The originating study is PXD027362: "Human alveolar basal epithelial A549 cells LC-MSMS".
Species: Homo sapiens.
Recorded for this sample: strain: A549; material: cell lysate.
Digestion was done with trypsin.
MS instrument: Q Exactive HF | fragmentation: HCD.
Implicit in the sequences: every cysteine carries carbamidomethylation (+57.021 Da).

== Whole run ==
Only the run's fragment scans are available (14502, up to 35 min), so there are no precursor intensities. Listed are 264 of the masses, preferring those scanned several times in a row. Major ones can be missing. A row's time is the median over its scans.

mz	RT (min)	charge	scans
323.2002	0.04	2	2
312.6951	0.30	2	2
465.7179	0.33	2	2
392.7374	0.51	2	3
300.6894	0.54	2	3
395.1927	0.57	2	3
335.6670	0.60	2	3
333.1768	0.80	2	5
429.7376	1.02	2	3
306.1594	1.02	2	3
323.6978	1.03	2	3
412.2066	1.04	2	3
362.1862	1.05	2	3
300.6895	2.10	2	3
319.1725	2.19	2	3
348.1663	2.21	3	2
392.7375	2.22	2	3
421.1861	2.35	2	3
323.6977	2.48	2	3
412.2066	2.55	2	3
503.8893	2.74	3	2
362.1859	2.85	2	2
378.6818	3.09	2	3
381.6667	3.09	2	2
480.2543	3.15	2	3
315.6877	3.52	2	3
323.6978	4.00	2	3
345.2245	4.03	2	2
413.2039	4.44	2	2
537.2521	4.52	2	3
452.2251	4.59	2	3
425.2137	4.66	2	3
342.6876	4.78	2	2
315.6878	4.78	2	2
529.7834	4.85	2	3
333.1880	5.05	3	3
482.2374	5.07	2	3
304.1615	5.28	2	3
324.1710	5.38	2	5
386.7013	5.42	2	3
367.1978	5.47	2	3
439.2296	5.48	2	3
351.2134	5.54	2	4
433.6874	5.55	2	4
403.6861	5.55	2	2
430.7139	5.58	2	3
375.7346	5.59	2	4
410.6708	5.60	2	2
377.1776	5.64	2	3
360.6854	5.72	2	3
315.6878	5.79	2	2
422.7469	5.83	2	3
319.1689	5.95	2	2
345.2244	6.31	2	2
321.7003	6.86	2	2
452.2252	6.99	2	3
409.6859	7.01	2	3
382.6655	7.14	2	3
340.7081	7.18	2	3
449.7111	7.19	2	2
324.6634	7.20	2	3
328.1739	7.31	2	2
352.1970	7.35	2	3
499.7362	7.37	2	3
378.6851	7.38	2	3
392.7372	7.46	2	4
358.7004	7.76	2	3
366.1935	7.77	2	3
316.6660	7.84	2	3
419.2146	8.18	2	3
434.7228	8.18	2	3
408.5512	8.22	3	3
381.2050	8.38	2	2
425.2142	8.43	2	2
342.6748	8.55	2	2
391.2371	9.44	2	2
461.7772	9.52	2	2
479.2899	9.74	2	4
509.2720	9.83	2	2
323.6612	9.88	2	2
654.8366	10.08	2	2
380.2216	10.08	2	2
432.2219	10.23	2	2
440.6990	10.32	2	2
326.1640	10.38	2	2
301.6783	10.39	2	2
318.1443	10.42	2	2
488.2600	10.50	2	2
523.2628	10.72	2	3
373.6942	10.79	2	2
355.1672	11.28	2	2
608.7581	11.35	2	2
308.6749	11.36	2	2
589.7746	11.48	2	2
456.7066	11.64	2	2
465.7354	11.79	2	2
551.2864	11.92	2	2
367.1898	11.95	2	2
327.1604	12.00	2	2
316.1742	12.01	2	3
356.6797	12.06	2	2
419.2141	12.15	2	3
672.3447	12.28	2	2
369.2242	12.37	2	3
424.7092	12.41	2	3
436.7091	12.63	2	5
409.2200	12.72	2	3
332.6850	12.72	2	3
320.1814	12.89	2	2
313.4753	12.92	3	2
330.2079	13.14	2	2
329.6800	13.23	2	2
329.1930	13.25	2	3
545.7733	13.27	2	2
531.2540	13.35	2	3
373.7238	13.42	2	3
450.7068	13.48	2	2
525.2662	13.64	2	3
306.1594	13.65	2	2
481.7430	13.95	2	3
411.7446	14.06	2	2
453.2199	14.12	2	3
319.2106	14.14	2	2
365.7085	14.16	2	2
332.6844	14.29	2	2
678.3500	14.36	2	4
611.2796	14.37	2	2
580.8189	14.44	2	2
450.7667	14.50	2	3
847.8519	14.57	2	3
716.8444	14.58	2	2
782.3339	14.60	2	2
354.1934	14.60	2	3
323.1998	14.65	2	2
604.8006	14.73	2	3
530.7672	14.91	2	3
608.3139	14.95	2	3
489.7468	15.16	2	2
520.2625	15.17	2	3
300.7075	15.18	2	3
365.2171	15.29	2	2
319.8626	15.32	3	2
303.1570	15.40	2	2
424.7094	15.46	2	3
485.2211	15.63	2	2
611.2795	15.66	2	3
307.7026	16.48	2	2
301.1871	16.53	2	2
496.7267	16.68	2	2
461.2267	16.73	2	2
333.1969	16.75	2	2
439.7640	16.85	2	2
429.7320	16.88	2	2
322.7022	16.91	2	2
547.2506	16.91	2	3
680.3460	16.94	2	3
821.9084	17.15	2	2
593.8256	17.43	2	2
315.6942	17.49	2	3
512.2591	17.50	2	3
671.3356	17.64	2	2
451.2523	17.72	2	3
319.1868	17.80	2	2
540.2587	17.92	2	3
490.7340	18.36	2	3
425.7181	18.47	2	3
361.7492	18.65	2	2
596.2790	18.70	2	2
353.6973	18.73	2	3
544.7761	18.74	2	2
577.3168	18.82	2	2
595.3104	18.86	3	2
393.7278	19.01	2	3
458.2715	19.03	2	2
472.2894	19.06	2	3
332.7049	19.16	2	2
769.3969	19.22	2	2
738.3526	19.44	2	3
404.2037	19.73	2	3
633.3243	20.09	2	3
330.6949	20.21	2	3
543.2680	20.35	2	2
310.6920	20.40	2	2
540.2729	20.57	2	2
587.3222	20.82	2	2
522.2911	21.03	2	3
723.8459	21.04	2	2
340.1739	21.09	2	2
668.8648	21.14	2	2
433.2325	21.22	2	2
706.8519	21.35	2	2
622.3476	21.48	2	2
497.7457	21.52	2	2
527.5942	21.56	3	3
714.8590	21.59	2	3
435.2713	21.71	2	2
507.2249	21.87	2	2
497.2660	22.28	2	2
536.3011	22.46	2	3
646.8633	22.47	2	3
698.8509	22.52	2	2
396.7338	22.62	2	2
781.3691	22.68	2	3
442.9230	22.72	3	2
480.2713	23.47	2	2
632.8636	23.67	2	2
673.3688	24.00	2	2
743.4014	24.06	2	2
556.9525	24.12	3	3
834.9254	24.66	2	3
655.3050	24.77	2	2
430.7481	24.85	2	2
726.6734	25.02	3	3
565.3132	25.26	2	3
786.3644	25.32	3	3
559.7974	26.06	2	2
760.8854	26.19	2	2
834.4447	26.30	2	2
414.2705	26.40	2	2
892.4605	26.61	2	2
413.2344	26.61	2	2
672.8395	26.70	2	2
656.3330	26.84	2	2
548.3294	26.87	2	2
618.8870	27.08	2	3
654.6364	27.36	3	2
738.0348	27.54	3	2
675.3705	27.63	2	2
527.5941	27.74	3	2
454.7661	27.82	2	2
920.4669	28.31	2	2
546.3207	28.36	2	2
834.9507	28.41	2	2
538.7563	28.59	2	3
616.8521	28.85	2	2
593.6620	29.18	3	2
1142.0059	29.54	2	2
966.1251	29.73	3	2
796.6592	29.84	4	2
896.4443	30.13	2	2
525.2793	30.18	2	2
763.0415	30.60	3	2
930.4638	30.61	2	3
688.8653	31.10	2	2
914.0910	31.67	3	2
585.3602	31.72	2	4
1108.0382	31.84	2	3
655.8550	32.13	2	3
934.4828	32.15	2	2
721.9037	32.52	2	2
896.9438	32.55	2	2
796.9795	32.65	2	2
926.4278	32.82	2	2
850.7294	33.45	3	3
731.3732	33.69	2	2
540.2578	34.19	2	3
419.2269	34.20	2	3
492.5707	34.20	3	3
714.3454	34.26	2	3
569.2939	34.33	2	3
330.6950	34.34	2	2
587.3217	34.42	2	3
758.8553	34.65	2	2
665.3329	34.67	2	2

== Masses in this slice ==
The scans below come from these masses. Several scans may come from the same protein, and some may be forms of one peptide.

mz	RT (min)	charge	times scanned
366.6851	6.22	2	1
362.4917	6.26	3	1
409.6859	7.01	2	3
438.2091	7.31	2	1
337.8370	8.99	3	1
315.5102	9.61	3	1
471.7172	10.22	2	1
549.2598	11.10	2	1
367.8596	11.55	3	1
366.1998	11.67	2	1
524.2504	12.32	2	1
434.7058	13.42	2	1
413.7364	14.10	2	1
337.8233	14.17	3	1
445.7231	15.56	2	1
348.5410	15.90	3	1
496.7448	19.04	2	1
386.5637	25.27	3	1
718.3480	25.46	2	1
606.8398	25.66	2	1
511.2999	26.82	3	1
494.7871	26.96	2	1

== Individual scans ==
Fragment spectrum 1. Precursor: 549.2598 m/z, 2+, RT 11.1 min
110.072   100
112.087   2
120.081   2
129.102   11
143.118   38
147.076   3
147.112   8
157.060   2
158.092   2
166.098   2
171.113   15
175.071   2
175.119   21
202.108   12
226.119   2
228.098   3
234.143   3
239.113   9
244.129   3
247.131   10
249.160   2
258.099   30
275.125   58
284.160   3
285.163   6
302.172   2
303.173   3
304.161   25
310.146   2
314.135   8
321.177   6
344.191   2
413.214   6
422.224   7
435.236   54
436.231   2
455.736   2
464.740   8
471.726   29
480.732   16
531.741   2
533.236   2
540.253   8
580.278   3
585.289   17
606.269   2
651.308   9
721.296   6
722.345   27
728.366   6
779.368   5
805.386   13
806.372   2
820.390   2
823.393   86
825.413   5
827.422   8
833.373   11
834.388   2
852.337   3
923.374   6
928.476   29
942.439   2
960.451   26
Explained peaks:
175.119 y1
304.161 y2
580.278 y4
651.308 y5
722.345 y6
823.393 y7
960.451 y8
480.732 y8++
275.125 b2
158.092 y1-NH3
805.386 y7-H2O
806.372 y7-NH3
942.439 y8-H2O
471.726 y8-H2O++
247.131 a2
540.253 precursor-H2O++
226.119 int(TAA-H2O)
239.113 int(HT)
244.129 int(TAA)
110.072 immonium H
112.087 immonium R-NH3
120.081 immonium F
Best match: HHTAAFEER
How sure: high, 99%
Source protein: Plectin (PLEC, Q15149)

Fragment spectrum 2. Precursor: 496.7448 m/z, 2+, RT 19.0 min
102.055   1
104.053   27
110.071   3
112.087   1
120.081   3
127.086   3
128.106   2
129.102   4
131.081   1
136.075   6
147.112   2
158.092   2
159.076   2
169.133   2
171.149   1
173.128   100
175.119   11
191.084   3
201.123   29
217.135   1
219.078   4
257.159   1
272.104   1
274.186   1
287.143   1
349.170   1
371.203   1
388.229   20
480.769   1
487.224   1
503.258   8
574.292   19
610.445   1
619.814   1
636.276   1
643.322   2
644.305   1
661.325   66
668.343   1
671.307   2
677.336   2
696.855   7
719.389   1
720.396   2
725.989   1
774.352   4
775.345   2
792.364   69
Explained peaks:
175.119 y1
274.186 y2
388.229 y3
503.258 y4
574.292 y5
661.325 y6
792.364 y7
201.123 b2
158.092 y1-NH3
257.159 y2-NH3
371.203 y3-NH3
774.352 y7-H2O
775.345 y7-NH3
173.128 a2
131.081 int(SA-CO)
159.076 int(SA)
191.084 int(MS-CO)
219.078 int(MS)
104.053 immonium M
112.087 immonium R-NH3
Best match: SLMSADNVR
How sure: high, 99%
Source protein: ATP-dependent RNA helicase DHX15 (DHX15, O43143)

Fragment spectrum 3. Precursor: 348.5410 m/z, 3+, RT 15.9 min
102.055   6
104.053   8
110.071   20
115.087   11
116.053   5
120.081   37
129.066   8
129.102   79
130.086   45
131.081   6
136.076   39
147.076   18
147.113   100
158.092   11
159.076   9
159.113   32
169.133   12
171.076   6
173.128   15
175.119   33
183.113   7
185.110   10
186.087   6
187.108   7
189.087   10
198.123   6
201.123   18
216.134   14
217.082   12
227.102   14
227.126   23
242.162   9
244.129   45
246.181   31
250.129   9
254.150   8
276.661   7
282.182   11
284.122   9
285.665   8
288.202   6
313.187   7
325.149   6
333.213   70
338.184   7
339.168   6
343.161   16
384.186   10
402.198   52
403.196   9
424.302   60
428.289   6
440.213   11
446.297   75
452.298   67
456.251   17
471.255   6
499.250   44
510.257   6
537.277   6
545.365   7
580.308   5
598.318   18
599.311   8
Explained peaks:
147.113 y1
246.181 y2
333.213 y3
446.297 y4
545.365 y5
216.134 b2
402.198 b4
499.250 b5
250.129 b5++
598.318 b6
129.102 y1-H2O
130.086 y1-NH3
428.289 y4-H2O
198.123 b2-H2O
384.186 b4-H2O
580.308 b6-H2O
471.255 a5
284.122 int(GEP)
102.055 immonium E
Best match: SKGEPVISVK
How sure: high, 99%
Source protein: Scaffold attachment factor B2 (SAFB2, Q14151)

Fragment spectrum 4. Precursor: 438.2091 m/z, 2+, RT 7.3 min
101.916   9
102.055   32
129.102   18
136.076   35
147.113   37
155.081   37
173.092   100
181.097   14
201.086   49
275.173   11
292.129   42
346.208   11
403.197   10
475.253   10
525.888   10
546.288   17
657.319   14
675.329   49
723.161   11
Explained peaks:
147.113 y1
275.173 y2
346.208 y3
475.253 y4
546.288 y5
675.329 y6
201.086 b2
129.102 y1-H2O
657.319 y6-H2O
173.092 a2
102.055 immonium E
Best match: AEEAEAQK
How sure: high, 99%
Source protein: Plectin (PLEC, Q15149)

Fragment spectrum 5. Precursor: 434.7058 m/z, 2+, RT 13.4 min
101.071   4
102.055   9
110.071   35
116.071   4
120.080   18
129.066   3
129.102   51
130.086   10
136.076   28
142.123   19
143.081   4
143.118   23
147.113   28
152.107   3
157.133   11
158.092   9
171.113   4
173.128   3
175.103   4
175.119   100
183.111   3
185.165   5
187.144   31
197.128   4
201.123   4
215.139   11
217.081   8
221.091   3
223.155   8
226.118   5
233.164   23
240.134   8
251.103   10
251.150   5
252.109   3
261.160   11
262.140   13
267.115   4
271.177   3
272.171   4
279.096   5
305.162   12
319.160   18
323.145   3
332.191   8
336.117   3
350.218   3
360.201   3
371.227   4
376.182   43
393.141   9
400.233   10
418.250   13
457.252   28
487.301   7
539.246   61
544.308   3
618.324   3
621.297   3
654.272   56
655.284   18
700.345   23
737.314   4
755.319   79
Explained peaks:
147.113 y1
262.140 y2
319.160 y3
376.182 y4
539.246 y5
654.272 y6
755.319 y7
215.139 b2
129.102 y1-H2O
130.086 y1-NH3
737.314 y7-H2O
197.128 b2-H2O
187.144 a2
217.081 int(TD)
221.091 int(YG)
251.103 int(DY-CO)
279.096 int(DY)
336.117 int(DYG)
393.141 int(DYGG)
136.076 immonium Y
Best match: ITDYGGDK
How sure: high, 99%
Source protein: U5 small nuclear ribonucleoprotein 200 kDa helicase (SNRNP200, O75643)

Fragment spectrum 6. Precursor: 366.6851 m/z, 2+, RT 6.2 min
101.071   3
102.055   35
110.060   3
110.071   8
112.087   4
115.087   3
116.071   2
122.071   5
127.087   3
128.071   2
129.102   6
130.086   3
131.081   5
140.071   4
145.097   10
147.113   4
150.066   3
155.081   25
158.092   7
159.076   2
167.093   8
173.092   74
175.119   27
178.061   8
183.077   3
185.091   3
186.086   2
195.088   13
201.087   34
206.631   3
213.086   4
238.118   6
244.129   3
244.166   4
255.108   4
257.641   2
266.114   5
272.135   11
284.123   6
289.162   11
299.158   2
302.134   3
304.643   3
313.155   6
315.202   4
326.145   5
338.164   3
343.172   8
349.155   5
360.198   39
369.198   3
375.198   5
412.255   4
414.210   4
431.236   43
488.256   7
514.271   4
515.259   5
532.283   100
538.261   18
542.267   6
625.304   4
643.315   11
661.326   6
Explained peaks:
175.119 y1
289.162 y2
360.198 y3
431.236 y4
532.283 y5
661.326 y6
201.087 b2
302.134 b3
158.092 y1-NH3
272.135 y2-NH3
343.172 y3-NH3
414.210 y4-NH3
514.271 y5-H2O
515.259 y5-NH3
257.641 y5-H2O++
643.315 y6-H2O
183.077 b2-H2O
284.123 b3-H2O
173.092 a2
186.086 int(AN)
244.129 int(TAA)
102.055 immonium E
112.087 immonium R-NH3
Best match: AETAANR
How sure: high, 99%
Source protein: Alpha-actinin-4 (ACTN4, O43707) (or a close relative)

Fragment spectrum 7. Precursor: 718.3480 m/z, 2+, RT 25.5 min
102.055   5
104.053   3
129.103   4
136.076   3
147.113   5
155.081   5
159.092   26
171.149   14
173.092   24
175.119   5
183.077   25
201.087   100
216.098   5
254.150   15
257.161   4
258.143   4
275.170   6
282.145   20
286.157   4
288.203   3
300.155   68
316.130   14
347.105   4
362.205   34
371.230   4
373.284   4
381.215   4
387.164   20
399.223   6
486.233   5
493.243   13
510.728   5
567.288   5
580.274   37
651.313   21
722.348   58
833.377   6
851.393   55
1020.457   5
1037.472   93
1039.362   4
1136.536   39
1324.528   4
Explained peaks:
147.113 y1
275.170 y2
362.205 y3
493.243 y4
580.274 y5
651.313 y6
722.348 y7
851.393 y8
1037.472 y9
1136.536 y10
201.087 b2
300.155 b3
399.223 b4
129.103 y1-H2O
257.161 y2-H2O
258.143 y2-NH3
833.377 y8-H2O
510.728 y9-NH3++
183.077 b2-H2O
282.145 b3-H2O
381.215 b4-H2O
567.288 b5-H2O
102.055 a1
173.092 a2
371.230 a4
216.098 int(SQ)
286.157 int(VW)
316.130 int(WE)
387.164 int(WEA)
486.233 int(VWEA)
104.053 immonium M
159.092 immonium W
Best match: EAVVWEAASMSQK
How sure: high, 99%
Source protein: Nucleolar protein 6 (NOL6, Q9H6R4)

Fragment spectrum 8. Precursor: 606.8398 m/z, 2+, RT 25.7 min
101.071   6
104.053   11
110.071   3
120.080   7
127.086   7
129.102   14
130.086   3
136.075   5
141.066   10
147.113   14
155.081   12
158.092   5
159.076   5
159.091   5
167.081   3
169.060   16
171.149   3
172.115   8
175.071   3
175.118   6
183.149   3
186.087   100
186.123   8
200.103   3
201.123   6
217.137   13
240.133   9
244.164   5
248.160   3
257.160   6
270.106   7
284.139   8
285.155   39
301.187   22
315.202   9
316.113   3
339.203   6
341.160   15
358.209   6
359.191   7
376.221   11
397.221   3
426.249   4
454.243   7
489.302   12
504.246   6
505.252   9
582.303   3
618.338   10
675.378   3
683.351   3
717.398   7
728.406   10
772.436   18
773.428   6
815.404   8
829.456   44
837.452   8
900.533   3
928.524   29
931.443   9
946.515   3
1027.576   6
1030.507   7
Explained peaks: -
Best match: none found

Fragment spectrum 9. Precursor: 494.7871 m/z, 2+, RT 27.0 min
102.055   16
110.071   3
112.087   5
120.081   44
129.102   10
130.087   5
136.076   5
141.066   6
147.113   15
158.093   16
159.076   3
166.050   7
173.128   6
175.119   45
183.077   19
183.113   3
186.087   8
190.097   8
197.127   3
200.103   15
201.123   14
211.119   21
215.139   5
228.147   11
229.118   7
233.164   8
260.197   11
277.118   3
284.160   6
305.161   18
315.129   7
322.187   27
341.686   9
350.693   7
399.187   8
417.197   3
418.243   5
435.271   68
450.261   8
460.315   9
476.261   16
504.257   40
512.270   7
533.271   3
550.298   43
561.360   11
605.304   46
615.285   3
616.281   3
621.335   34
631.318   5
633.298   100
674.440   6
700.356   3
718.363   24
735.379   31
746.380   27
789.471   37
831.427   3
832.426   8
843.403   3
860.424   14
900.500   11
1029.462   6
Explained peaks:
147.113 y1
260.197 y2
460.315 y4
561.360 y5
674.440 y6
789.471 y7
200.103 b2
315.129 b3
129.102 y1-H2O
130.087 y1-NH3
900.500 y8-NH3
450.261 y8-H2O++
183.077 b2-NH3
Best match: AQDLTSLLK
How sure: high, 99%
Source protein: Nesprin-2 (SYNE2, Q8WXH0)
Probably mixed in: ARFEELNADLFR [z=3] - y1 175.119, b2 228.147, y2 322.187, y3 435.271, b4 504.257, y4 550.298, y5 621.335, b5 633.298, y6 735.379, b6 746.380, b7 860.424

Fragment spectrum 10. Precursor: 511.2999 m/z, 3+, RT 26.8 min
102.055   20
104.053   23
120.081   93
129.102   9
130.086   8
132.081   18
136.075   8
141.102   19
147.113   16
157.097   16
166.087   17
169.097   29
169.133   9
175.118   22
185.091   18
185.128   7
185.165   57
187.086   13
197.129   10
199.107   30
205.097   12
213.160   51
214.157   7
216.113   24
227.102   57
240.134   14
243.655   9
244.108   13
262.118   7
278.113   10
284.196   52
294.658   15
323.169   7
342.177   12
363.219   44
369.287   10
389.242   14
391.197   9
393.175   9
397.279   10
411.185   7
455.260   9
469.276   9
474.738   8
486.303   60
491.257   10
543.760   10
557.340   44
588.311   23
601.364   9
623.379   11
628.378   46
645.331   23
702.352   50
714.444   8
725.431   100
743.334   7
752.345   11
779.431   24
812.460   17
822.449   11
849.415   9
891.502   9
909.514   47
Explained peaks:
175.118 y1
486.303 y4
243.655 y4++
557.340 y5
628.378 y6
725.431 y7
363.219 y7++
812.460 y8
909.514 y9
455.260 y9++
213.160 b2
284.196 b3
397.279 b4
623.379 b6
469.276 y4-NH3
891.502 y9-H2O
185.165 a2
369.287 a4
141.102 int(PA-CO)
157.097 int(PS-CO)
169.097 int(PA)
185.091 int(PS)
185.128 int(LA)
199.107 int(PT)
227.102 int(PE)
240.134 int(PAA)
411.185 int(PEPS)
102.055 immonium E
Best match: VLALPEPSPAAPTLR
How sure: high, 99%
Source protein: Plectin (PLEC, Q15149)

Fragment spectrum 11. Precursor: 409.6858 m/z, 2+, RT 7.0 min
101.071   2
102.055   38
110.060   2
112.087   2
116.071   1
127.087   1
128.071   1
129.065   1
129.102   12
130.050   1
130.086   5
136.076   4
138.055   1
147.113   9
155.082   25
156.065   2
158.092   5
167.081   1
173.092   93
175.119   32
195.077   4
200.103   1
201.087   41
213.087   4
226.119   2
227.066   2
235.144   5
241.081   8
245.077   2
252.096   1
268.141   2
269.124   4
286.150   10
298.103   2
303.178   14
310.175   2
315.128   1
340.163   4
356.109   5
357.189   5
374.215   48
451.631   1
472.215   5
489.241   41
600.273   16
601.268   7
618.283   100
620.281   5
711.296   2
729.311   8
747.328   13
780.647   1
Explained peaks:
175.119 y1
303.178 y2
374.215 y3
489.241 y4
618.283 y5
747.328 y6
201.087 b2
158.092 y1-NH3
286.150 y2-NH3
357.189 y3-NH3
472.215 y4-NH3
600.273 y5-H2O
729.311 y6-H2O
173.092 a2
200.103 int(AQ)
227.066 int(ED-H2O)
245.077 int(ED)
315.128 int(DAQ)
101.071 immonium Q
102.055 immonium E
112.087 immonium R-NH3
Best match: AEEDAQR
How sure: high, 99%
Source protein: Plectin (PLEC, Q15149)

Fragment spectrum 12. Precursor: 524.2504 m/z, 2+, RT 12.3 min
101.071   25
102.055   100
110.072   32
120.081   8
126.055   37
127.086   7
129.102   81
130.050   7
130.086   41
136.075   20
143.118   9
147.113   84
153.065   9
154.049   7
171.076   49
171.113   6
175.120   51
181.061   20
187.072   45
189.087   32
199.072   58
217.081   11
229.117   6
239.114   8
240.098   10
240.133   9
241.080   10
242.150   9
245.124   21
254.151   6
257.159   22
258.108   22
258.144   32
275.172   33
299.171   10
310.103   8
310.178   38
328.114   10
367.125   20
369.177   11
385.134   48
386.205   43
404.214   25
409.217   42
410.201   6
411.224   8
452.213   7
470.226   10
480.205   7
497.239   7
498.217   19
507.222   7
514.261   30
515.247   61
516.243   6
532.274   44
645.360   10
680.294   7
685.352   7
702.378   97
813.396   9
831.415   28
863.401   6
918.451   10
Explained peaks:
147.113 y1
275.172 y2
404.214 y3
532.274 y4
645.360 y5
702.378 y6
831.415 y7
918.451 y8
217.081 b2
129.102 y1-H2O
130.086 y1-NH3
257.159 y2-H2O
258.144 y2-NH3
386.205 y3-H2O
514.261 y4-H2O
685.352 y6-NH3
199.072 b2-H2O
328.114 b3-H2O
385.134 b4-H2O
498.217 b5-H2O
102.055 a1
189.087 a2
515.247 precursor-H2O++
143.118 int(GL-CO)
171.113 int(GL)
187.072 int(EG)
240.098 int(QE-H2O)
242.150 int(LQ)
258.108 int(QE)
299.171 int(GLQ)
101.071 immonium Q
Best match: ESEGLQEQK
How sure: high, 99%
Source protein: Testis-expressed protein 10 (TEX10, Q9NXF1)

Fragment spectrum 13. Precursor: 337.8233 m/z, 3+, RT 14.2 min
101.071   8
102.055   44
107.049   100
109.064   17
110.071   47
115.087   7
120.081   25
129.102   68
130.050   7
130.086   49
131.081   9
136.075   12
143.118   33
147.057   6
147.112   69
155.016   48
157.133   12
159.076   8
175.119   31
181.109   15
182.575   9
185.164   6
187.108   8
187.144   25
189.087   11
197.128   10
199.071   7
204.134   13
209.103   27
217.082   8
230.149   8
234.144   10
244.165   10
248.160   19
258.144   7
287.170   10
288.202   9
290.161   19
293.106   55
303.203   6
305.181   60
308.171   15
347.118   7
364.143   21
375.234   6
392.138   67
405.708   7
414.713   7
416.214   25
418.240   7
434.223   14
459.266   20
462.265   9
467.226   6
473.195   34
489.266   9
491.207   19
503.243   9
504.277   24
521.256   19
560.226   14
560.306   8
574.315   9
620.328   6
Explained peaks: -
Best match: unidentified

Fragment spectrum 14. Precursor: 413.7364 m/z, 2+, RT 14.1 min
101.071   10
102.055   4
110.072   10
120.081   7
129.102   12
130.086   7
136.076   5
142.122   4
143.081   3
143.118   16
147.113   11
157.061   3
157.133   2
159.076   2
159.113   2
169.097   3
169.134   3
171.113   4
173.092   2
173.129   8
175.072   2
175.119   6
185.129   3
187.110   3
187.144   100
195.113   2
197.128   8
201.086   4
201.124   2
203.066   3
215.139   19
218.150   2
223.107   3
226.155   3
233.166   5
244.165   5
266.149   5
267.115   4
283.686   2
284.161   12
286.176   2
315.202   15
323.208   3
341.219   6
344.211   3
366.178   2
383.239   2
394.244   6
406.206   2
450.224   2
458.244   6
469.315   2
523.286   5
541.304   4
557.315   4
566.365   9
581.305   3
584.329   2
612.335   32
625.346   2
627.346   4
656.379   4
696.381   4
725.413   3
Explained peaks:
147.113 y1
218.150 y2
315.202 y3
541.304 y5
612.335 y6
725.413 y7
215.139 b2
286.176 b3
129.102 y1-H2O
130.086 y1-NH3
201.124 y2-NH3
394.244 y4-H2O
523.286 y5-H2O
197.128 b2-H2O
187.144 a2
157.133 int(LA-CO)
169.097 int(PA)
173.092 int(AE-CO)
185.129 int(LA)
195.113 int(PP)
201.086 int(AE)
266.149 int(PPA)
102.055 immonium E
Best match: TLAEPPAK
How sure: high, 99%
Source protein: Nucleolar protein 6 (NOL6, Q9H6R4)

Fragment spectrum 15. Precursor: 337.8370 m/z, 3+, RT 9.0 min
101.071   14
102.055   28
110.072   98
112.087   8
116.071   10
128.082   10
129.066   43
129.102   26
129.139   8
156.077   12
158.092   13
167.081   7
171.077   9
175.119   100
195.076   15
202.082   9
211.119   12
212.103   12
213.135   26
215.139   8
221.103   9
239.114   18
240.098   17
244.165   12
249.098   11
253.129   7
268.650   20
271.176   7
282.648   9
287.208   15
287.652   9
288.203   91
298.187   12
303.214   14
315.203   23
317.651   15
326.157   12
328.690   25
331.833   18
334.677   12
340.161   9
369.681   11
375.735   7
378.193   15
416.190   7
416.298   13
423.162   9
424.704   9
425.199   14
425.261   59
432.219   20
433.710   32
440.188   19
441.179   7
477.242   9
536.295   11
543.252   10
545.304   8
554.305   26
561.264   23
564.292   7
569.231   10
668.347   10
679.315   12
Explained peaks:
175.119 y1
288.203 y2
425.261 y3
213.135 y3++
554.305 y4
668.347 y5
334.677 y5++
378.193 y6++
158.092 y1-NH3
271.176 y2-NH3
536.295 y4-H2O
268.650 y4-H2O++
369.681 y6-NH3++
433.710 y7-NH3++
239.114 b2-H2O
240.098 b2-NH3
440.188 b4-H2O
569.231 b5-H2O
101.071 a1
331.833 precursor-H2O+++
202.082 int(SN)
102.055 immonium E
110.072 immonium H
112.087 immonium R-NH3
Best match: QQSNEHLR
How sure: high, 99%
Source protein: Alpha-actinin-4 (ACTN4, O43707)

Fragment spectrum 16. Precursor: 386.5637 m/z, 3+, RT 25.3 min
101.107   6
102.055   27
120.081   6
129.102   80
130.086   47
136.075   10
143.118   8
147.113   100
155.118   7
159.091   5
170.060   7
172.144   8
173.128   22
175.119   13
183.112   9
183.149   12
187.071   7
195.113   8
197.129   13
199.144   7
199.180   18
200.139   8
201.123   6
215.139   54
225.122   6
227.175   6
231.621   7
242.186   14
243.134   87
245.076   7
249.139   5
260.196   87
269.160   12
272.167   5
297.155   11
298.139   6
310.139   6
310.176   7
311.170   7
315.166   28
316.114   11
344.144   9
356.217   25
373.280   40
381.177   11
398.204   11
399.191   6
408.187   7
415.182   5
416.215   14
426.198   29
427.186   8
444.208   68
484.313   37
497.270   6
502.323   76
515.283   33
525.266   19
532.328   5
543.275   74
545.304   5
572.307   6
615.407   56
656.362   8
Explained peaks:
147.113 y1
260.196 y2
373.280 y3
502.323 y4
615.407 y5
200.139 b2
315.166 b3
444.208 b4
543.275 b5
656.362 b6
129.102 y1-H2O
130.086 y1-NH3
242.186 y2-H2O
484.313 y4-H2O
183.112 b2-NH3
297.155 b3-H2O
298.139 b3-NH3
426.198 b4-H2O
427.186 b4-NH3
525.266 b5-H2O
101.107 a1
172.144 a2
416.215 a4
515.283 a5
187.071 int(AD)
199.180 int(IL-CO)
215.139 int(LE-CO)
225.122 int(LE-H2O)
227.175 int(IL)
243.134 int(LE)
245.076 int(DE)
316.114 int(ADE)
344.144 int(DEV)
356.217 int(LEI)
415.182 int(ADEV)
102.055 immonium E
Best match: KADEVLEILK
How sure: high, 99%
Source protein: U5 small nuclear ribonucleoprotein 200 kDa helicase (SNRNP200, O75643)

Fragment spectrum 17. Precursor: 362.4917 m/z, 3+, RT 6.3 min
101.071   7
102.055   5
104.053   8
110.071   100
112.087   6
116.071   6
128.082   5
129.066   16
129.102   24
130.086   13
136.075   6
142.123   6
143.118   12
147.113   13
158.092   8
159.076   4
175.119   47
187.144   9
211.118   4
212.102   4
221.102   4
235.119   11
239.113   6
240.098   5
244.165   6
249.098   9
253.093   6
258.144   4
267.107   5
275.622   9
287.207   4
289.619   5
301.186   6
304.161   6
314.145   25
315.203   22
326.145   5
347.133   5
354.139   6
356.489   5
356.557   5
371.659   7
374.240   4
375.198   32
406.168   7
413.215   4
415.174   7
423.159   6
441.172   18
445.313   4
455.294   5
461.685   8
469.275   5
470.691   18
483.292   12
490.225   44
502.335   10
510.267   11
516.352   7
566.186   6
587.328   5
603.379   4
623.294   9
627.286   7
Explained peaks:
175.119 y1
304.161 y2
375.198 y3
490.225 y4
627.286 y5
314.145 y5++
371.659 y6++
415.174 y7++
158.092 y1-NH3
406.168 y7-H2O++
470.691 y8-NH3++
239.113 b2-H2O
240.098 b2-NH3
326.145 b3-H2O
441.172 b4-H2O
289.619 b5-H2O++
347.133 b6-H2O++
101.071 a1
356.489 precursor-H2O+++
253.093 int(DH)
102.055 immonium E
110.071 immonium H
112.087 immonium R-NH3
Best match: QQSDHDAER
How sure: high, 99%
Source protein: Plectin (PLEC, Q15149)

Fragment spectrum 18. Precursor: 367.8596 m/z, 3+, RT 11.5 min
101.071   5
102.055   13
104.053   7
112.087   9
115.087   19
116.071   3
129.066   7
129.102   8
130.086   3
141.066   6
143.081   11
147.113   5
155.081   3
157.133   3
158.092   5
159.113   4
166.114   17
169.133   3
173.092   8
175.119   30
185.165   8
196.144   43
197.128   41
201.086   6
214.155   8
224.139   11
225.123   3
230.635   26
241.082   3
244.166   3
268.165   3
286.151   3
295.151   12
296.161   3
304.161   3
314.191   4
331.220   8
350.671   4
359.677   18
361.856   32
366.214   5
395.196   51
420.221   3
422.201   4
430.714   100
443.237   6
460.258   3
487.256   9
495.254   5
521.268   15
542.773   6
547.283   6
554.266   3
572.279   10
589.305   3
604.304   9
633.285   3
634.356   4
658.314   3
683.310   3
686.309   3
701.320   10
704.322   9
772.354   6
Explained peaks:
175.119 y1
331.220 y2
166.114 y2++
460.258 y3
230.635 y3++
589.305 y4
359.677 y5++
395.196 y6++
430.714 y7++
487.256 y8++
158.092 y1-NH3
314.191 y2-NH3
443.237 y3-NH3
572.279 y4-NH3
286.151 y4-H2O++
701.320 y5-NH3
350.671 y5-H2O++
772.354 y6-NH3
422.201 y7-NH3++
224.139 b2-H2O
225.123 b2-NH3
296.161 b3-NH3
366.214 b4-H2O
495.254 b5-H2O
101.071 a1
214.155 a2
361.856 precursor-H2O+++
115.087 int(AA-CO)
143.081 int(AA)
173.092 int(AE-CO)
201.086 int(AE)
102.055 immonium E
112.087 immonium R-NH3
Best match: QLAAEEERR
How sure: high, 99%
Source protein: Plectin (PLEC, Q15149)

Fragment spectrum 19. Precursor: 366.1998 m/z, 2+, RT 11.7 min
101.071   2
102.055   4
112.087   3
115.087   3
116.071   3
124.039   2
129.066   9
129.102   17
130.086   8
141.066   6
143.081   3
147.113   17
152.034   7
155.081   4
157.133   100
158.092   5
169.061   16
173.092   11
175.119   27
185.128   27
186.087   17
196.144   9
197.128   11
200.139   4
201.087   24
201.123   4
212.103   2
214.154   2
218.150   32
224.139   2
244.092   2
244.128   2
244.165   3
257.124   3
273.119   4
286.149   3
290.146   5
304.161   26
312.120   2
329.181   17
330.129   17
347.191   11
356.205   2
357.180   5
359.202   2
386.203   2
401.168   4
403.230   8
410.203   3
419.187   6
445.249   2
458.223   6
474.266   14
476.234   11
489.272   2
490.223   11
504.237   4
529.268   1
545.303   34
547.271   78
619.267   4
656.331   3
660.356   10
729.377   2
Explained peaks:
147.113 y1
218.150 y2
347.191 y3
476.234 y4
547.271 y5
660.356 y6
185.128 b2
129.102 y1-H2O
130.086 y1-NH3
200.139 y2-H2O
201.123 y2-NH3
329.181 y3-H2O
458.223 y4-H2O
157.133 a2
173.092 int(AE-CO)
201.087 int(AE)
312.120 int(AEE-H2O)
330.129 int(AEE)
401.168 int(AEEA)
102.055 immonium E
Best match: ALAEEAK
How sure: high, 99%
Source protein: Plectin (PLEC, Q15149)

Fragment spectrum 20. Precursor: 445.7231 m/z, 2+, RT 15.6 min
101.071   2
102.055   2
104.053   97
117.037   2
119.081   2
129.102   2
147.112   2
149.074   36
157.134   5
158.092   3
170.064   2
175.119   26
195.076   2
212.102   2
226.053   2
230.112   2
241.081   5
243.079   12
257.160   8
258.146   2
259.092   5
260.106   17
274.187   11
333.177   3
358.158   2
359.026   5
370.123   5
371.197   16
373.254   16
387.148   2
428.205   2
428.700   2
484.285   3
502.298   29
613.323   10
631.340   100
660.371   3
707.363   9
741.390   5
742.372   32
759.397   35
Explained peaks:
175.119 y1
274.187 y2
373.254 y3
502.298 y4
631.340 y5
759.397 y6
260.106 b2
158.092 y1-NH3
257.160 y2-NH3
484.285 y4-H2O
613.323 y5-H2O
741.390 y6-H2O
742.372 y6-NH3
371.197 y6-H2O++
243.079 b2-NH3
241.081 int(EE-H2O)
259.092 int(EE)
358.158 int(EEV)
387.148 int(QEE)
101.071 immonium Q
102.055 immonium E
104.053 immonium M
Best match: MQEEVVR
How sure: high, 99%
Source protein: Plectin (PLEC, Q15149)

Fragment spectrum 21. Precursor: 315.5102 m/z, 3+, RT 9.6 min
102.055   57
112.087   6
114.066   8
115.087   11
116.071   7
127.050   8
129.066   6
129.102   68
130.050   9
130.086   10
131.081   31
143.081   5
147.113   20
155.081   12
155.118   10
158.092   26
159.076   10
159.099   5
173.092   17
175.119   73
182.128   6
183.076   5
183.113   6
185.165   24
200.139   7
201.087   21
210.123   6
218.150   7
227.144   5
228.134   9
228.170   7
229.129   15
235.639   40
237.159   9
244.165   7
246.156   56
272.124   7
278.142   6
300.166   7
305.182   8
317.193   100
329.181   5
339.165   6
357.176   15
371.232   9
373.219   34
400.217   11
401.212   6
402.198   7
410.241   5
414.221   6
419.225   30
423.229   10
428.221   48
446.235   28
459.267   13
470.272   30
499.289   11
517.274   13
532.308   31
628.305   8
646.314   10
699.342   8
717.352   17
Explained peaks:
175.119 y1
246.156 y2
317.193 y3
159.099 y3++
446.235 y4
517.274 y5
646.314 y6
717.352 y7
423.229 y8++
228.170 b2
499.289 b5
158.092 y1-NH3
229.129 y2-NH3
300.166 y3-NH3
428.221 y4-H2O
628.305 y6-H2O
699.342 y7-H2O
414.221 y8-H2O++
410.241 b4-H2O
115.087 int(AA-CO)
143.081 int(AA)
173.092 int(AE-CO)
183.076 int(AE-H2O)
200.139 int(KA)
201.087 int(AE)
272.124 int(AEA)
329.181 int(KAE)
400.217 int(KAEA)
102.055 immonium E
112.087 immonium R-NH3
Best match: VKAEAEAAR
How sure: high, 99%
Source protein: Plectin (PLEC, Q15149)

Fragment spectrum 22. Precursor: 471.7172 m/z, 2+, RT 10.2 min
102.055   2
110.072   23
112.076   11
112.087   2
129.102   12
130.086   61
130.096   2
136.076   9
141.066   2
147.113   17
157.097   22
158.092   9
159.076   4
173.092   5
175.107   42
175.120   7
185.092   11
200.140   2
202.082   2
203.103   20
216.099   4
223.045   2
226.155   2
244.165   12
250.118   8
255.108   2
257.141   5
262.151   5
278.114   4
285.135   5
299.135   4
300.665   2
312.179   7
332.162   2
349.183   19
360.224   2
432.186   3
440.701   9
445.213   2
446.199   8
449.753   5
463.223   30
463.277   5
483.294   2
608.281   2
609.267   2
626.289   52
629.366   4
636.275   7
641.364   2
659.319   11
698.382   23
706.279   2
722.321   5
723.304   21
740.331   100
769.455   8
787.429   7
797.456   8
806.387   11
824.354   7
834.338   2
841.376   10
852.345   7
Explained peaks:
175.120 y1
262.151 y2
349.183 y3
463.223 y4
626.289 y5
740.331 y6
841.376 y7
203.103 b2
158.092 y1-NH3
445.213 y4-H2O
446.199 y4-NH3
608.281 y5-H2O
609.267 y5-NH3
722.321 y6-H2O
723.304 y6-NH3
824.354 y7-NH3
185.092 b2-H2O
299.135 b3-H2O
175.107 a2
202.082 int(NS)
216.099 int(TN)
250.118 int(NY-CO)
278.114 int(NY)
112.087 immonium R-NH3
136.076 immonium Y
Best match: TTNYNSSR
How sure: high, 99%
Source protein: Polyadenylate-binding protein 2 (PABPN1, Q86U42) (or a close relative)

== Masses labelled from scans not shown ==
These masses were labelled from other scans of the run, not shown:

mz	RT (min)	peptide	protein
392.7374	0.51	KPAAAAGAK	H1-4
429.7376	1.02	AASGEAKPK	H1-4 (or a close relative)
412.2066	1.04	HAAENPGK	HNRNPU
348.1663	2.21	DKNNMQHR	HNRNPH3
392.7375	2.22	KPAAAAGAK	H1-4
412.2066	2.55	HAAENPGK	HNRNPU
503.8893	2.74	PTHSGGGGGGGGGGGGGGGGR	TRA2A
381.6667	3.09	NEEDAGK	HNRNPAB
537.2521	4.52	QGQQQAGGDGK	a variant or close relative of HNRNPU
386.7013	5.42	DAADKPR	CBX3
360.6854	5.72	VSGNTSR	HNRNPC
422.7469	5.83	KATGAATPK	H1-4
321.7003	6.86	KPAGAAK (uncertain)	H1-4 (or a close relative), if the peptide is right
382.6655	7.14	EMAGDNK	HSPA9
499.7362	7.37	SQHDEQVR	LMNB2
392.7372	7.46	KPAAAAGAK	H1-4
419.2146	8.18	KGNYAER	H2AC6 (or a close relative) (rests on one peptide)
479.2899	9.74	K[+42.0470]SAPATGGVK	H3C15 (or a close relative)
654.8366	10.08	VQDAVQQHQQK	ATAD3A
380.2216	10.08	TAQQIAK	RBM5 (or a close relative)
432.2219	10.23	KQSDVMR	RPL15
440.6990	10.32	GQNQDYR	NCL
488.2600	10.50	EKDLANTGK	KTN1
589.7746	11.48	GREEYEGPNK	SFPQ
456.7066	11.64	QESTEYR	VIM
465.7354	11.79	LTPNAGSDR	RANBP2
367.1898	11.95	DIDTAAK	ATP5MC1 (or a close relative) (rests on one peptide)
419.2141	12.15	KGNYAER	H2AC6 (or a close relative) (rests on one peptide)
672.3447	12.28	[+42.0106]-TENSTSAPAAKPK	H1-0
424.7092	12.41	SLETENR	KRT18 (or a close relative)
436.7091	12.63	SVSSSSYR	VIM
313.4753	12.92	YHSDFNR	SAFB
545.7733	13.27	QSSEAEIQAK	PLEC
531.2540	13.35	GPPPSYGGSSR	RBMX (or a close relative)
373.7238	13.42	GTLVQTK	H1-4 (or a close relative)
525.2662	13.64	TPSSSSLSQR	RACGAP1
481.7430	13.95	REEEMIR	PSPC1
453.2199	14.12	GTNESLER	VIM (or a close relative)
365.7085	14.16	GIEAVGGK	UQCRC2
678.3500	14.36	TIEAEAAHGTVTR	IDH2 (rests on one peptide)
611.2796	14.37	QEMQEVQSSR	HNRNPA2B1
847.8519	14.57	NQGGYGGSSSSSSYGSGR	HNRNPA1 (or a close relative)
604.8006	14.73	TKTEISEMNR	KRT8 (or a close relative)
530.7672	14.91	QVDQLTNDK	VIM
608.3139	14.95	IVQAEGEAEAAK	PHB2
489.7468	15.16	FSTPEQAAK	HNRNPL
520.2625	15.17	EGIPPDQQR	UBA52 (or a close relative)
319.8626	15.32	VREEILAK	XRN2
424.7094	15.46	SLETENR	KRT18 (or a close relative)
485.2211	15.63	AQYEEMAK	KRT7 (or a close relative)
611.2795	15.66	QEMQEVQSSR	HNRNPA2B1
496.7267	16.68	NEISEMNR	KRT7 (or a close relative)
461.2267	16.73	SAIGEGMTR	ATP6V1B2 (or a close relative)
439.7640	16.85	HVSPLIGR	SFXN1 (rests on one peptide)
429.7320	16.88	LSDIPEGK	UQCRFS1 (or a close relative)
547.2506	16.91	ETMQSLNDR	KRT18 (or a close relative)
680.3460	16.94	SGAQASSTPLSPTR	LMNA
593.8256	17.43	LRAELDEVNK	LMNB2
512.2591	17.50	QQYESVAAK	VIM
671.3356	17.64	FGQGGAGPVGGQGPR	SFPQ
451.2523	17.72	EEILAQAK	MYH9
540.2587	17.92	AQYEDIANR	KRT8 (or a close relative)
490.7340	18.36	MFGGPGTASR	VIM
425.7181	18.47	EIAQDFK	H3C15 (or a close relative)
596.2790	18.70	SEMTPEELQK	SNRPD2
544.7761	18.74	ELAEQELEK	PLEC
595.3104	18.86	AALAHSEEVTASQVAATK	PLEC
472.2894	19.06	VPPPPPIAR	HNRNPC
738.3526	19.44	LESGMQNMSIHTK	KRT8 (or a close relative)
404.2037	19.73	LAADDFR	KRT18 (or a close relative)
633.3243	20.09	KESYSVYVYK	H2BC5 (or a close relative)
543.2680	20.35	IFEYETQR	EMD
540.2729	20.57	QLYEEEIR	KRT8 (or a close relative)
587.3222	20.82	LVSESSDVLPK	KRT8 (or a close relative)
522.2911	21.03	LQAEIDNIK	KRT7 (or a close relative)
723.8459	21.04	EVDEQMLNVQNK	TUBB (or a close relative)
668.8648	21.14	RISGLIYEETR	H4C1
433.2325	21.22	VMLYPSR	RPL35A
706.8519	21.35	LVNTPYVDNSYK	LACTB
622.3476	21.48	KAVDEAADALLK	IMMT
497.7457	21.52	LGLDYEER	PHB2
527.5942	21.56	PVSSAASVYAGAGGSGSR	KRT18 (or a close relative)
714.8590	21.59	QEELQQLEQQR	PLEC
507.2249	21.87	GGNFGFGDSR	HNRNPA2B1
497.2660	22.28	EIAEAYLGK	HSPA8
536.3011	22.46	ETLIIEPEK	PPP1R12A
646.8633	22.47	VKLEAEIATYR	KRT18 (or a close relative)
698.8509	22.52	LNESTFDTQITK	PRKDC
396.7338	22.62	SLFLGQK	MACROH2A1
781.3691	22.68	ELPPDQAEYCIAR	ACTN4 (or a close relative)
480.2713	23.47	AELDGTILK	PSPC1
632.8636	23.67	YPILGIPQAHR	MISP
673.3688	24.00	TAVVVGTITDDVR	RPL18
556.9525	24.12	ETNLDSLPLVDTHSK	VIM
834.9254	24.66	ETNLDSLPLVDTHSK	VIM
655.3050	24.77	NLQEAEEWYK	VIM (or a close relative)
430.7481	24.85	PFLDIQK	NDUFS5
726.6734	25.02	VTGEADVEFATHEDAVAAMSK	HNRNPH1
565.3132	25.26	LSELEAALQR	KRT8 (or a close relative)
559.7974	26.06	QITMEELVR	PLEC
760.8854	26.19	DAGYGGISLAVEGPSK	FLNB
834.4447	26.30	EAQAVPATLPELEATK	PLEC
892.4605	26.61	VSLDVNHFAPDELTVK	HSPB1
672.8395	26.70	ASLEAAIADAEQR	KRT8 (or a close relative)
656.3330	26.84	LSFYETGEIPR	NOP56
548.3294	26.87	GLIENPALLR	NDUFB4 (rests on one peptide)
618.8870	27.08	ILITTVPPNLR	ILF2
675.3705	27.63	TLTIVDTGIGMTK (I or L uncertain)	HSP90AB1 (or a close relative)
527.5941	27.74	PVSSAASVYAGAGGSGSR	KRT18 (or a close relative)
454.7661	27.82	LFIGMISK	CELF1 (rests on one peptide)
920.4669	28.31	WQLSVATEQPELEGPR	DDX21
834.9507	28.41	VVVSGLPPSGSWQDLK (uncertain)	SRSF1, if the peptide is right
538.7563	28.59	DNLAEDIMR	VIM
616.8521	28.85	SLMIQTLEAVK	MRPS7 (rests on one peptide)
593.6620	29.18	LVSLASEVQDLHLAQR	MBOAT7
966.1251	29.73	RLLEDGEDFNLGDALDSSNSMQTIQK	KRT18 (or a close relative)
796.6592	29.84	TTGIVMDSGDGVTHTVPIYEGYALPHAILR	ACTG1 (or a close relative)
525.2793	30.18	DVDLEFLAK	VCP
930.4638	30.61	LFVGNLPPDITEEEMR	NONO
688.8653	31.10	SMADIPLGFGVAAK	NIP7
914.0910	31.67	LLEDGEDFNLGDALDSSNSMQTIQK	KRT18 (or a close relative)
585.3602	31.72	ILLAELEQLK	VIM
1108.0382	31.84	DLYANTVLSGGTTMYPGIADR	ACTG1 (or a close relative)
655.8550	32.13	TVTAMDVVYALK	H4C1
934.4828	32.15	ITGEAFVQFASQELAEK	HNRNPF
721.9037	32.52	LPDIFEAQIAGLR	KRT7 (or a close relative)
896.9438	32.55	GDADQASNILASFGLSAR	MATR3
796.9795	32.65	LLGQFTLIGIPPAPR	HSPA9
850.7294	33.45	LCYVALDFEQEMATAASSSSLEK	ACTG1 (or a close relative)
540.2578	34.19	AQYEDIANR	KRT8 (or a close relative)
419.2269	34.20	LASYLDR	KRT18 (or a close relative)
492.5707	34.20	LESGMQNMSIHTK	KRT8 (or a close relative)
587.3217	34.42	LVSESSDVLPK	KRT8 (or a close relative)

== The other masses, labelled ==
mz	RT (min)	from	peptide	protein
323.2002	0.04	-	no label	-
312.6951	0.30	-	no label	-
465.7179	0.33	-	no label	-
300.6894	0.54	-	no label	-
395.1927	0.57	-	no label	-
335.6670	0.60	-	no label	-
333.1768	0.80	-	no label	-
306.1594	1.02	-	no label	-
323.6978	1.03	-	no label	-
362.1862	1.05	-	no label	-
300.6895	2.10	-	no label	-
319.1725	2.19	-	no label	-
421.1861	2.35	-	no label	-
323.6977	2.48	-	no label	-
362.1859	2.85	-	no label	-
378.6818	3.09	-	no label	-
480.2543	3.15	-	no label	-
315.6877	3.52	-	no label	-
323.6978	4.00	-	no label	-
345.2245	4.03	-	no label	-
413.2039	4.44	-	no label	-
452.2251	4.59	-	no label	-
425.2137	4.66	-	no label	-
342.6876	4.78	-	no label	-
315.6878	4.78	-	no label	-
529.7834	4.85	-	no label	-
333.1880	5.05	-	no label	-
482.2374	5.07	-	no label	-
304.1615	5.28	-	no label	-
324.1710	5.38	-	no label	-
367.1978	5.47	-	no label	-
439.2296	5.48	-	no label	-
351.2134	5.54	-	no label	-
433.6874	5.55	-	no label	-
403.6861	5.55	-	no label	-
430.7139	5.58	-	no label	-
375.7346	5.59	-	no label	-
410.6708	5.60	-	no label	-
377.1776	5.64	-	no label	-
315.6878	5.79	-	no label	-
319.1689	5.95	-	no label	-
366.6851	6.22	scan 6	AETAANR	ACTN4 (or a close relative)
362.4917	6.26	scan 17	QQSDHDAER	PLEC
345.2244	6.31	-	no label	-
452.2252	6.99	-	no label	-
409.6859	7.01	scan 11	AEEDAQR	PLEC
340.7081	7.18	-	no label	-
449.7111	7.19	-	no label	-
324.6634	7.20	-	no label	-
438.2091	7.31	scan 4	AEEAEAQK	PLEC
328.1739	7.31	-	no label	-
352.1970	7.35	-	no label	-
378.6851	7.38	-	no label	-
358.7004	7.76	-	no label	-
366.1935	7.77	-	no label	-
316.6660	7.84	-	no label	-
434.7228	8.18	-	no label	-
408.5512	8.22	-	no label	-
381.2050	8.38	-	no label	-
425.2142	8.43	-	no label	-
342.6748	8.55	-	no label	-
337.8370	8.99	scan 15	QQSNEHLR	ACTN4
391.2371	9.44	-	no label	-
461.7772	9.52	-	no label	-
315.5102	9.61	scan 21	VKAEAEAAR	PLEC
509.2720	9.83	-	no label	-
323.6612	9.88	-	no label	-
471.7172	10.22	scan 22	TTNYNSSR	PABPN1 (or a close relative)
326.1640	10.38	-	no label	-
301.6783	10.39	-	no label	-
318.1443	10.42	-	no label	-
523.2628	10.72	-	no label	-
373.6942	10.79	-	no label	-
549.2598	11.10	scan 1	HHTAAFEER	PLEC
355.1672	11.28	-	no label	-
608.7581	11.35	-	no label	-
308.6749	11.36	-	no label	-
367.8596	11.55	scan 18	QLAAEEERR	PLEC
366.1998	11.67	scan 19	ALAEEAK	PLEC
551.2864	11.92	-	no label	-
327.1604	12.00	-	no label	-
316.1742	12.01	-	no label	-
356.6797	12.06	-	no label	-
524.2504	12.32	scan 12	ESEGLQEQK	TEX10
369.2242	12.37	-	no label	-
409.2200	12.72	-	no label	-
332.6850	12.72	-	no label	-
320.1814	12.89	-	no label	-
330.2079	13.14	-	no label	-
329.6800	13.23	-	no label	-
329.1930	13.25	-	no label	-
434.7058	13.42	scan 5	ITDYGGDK	SNRNP200
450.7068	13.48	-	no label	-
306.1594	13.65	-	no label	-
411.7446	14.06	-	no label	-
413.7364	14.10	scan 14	TLAEPPAK	NOL6
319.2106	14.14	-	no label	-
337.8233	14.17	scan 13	no label	-
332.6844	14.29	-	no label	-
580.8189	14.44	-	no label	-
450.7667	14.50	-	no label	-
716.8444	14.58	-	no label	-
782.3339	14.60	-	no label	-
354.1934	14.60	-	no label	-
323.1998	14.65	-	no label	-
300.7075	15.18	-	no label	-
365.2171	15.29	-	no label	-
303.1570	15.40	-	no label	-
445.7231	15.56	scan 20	MQEEVVR	PLEC
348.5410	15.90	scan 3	SKGEPVISVK	SAFB2
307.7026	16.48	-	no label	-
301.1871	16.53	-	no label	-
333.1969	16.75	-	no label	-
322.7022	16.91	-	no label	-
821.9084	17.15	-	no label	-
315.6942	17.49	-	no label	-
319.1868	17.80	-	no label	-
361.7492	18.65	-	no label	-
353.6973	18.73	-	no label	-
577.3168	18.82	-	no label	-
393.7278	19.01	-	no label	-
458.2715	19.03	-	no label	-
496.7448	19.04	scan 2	SLMSADNVR	DHX15
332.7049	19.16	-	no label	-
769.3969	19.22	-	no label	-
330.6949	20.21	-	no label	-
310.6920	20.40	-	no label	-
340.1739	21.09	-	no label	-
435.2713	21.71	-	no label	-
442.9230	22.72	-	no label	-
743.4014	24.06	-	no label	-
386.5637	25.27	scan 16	KADEVLEILK	SNRNP200
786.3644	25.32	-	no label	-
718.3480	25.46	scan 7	EAVVWEAASMSQK	NOL6
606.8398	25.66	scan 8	no label	-
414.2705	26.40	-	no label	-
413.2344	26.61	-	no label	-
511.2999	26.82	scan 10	VLALPEPSPAAPTLR	PLEC
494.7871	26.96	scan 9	AQDLTSLLK	SYNE2
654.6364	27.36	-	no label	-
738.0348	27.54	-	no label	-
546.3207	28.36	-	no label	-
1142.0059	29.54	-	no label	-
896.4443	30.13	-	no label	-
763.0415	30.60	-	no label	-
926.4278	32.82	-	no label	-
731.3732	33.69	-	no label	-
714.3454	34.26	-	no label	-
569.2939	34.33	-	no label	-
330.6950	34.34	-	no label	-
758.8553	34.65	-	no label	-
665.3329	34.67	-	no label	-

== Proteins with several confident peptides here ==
- Scans 1, 4, 10, 11, 17, 18, 19, 20 and 21: 9 peptides of Plectin (PLEC, Q15149). These scans cover residues 434-442, 1187-1201, 1534-1540, 1619-1626, 1658-1666, 1945-1951, 2111-2119, 2536-2542 and 2576-2584 of its 4684 residues.
- Scans 5 and 16: 2 peptides of U5 small nuclear ribonucleoprotein 200 kDa helicase (SNRNP200, O75643). These scans cover residues 179-186 and 285-294 of its 2136 residues.
- Scans 6 and 15: 2 peptides of Alpha-actinin-4 (ACTN4, O43707). These scans cover residues 274-280 and 644-651 of its 911 residues. 1 of the peptides could also come from a close relative.
- Scans 7 and 14: 2 peptides of Nucleolar protein 6 (NOL6, Q9H6R4). These scans cover residues 40-47 and 599-611 of its 1146 residues.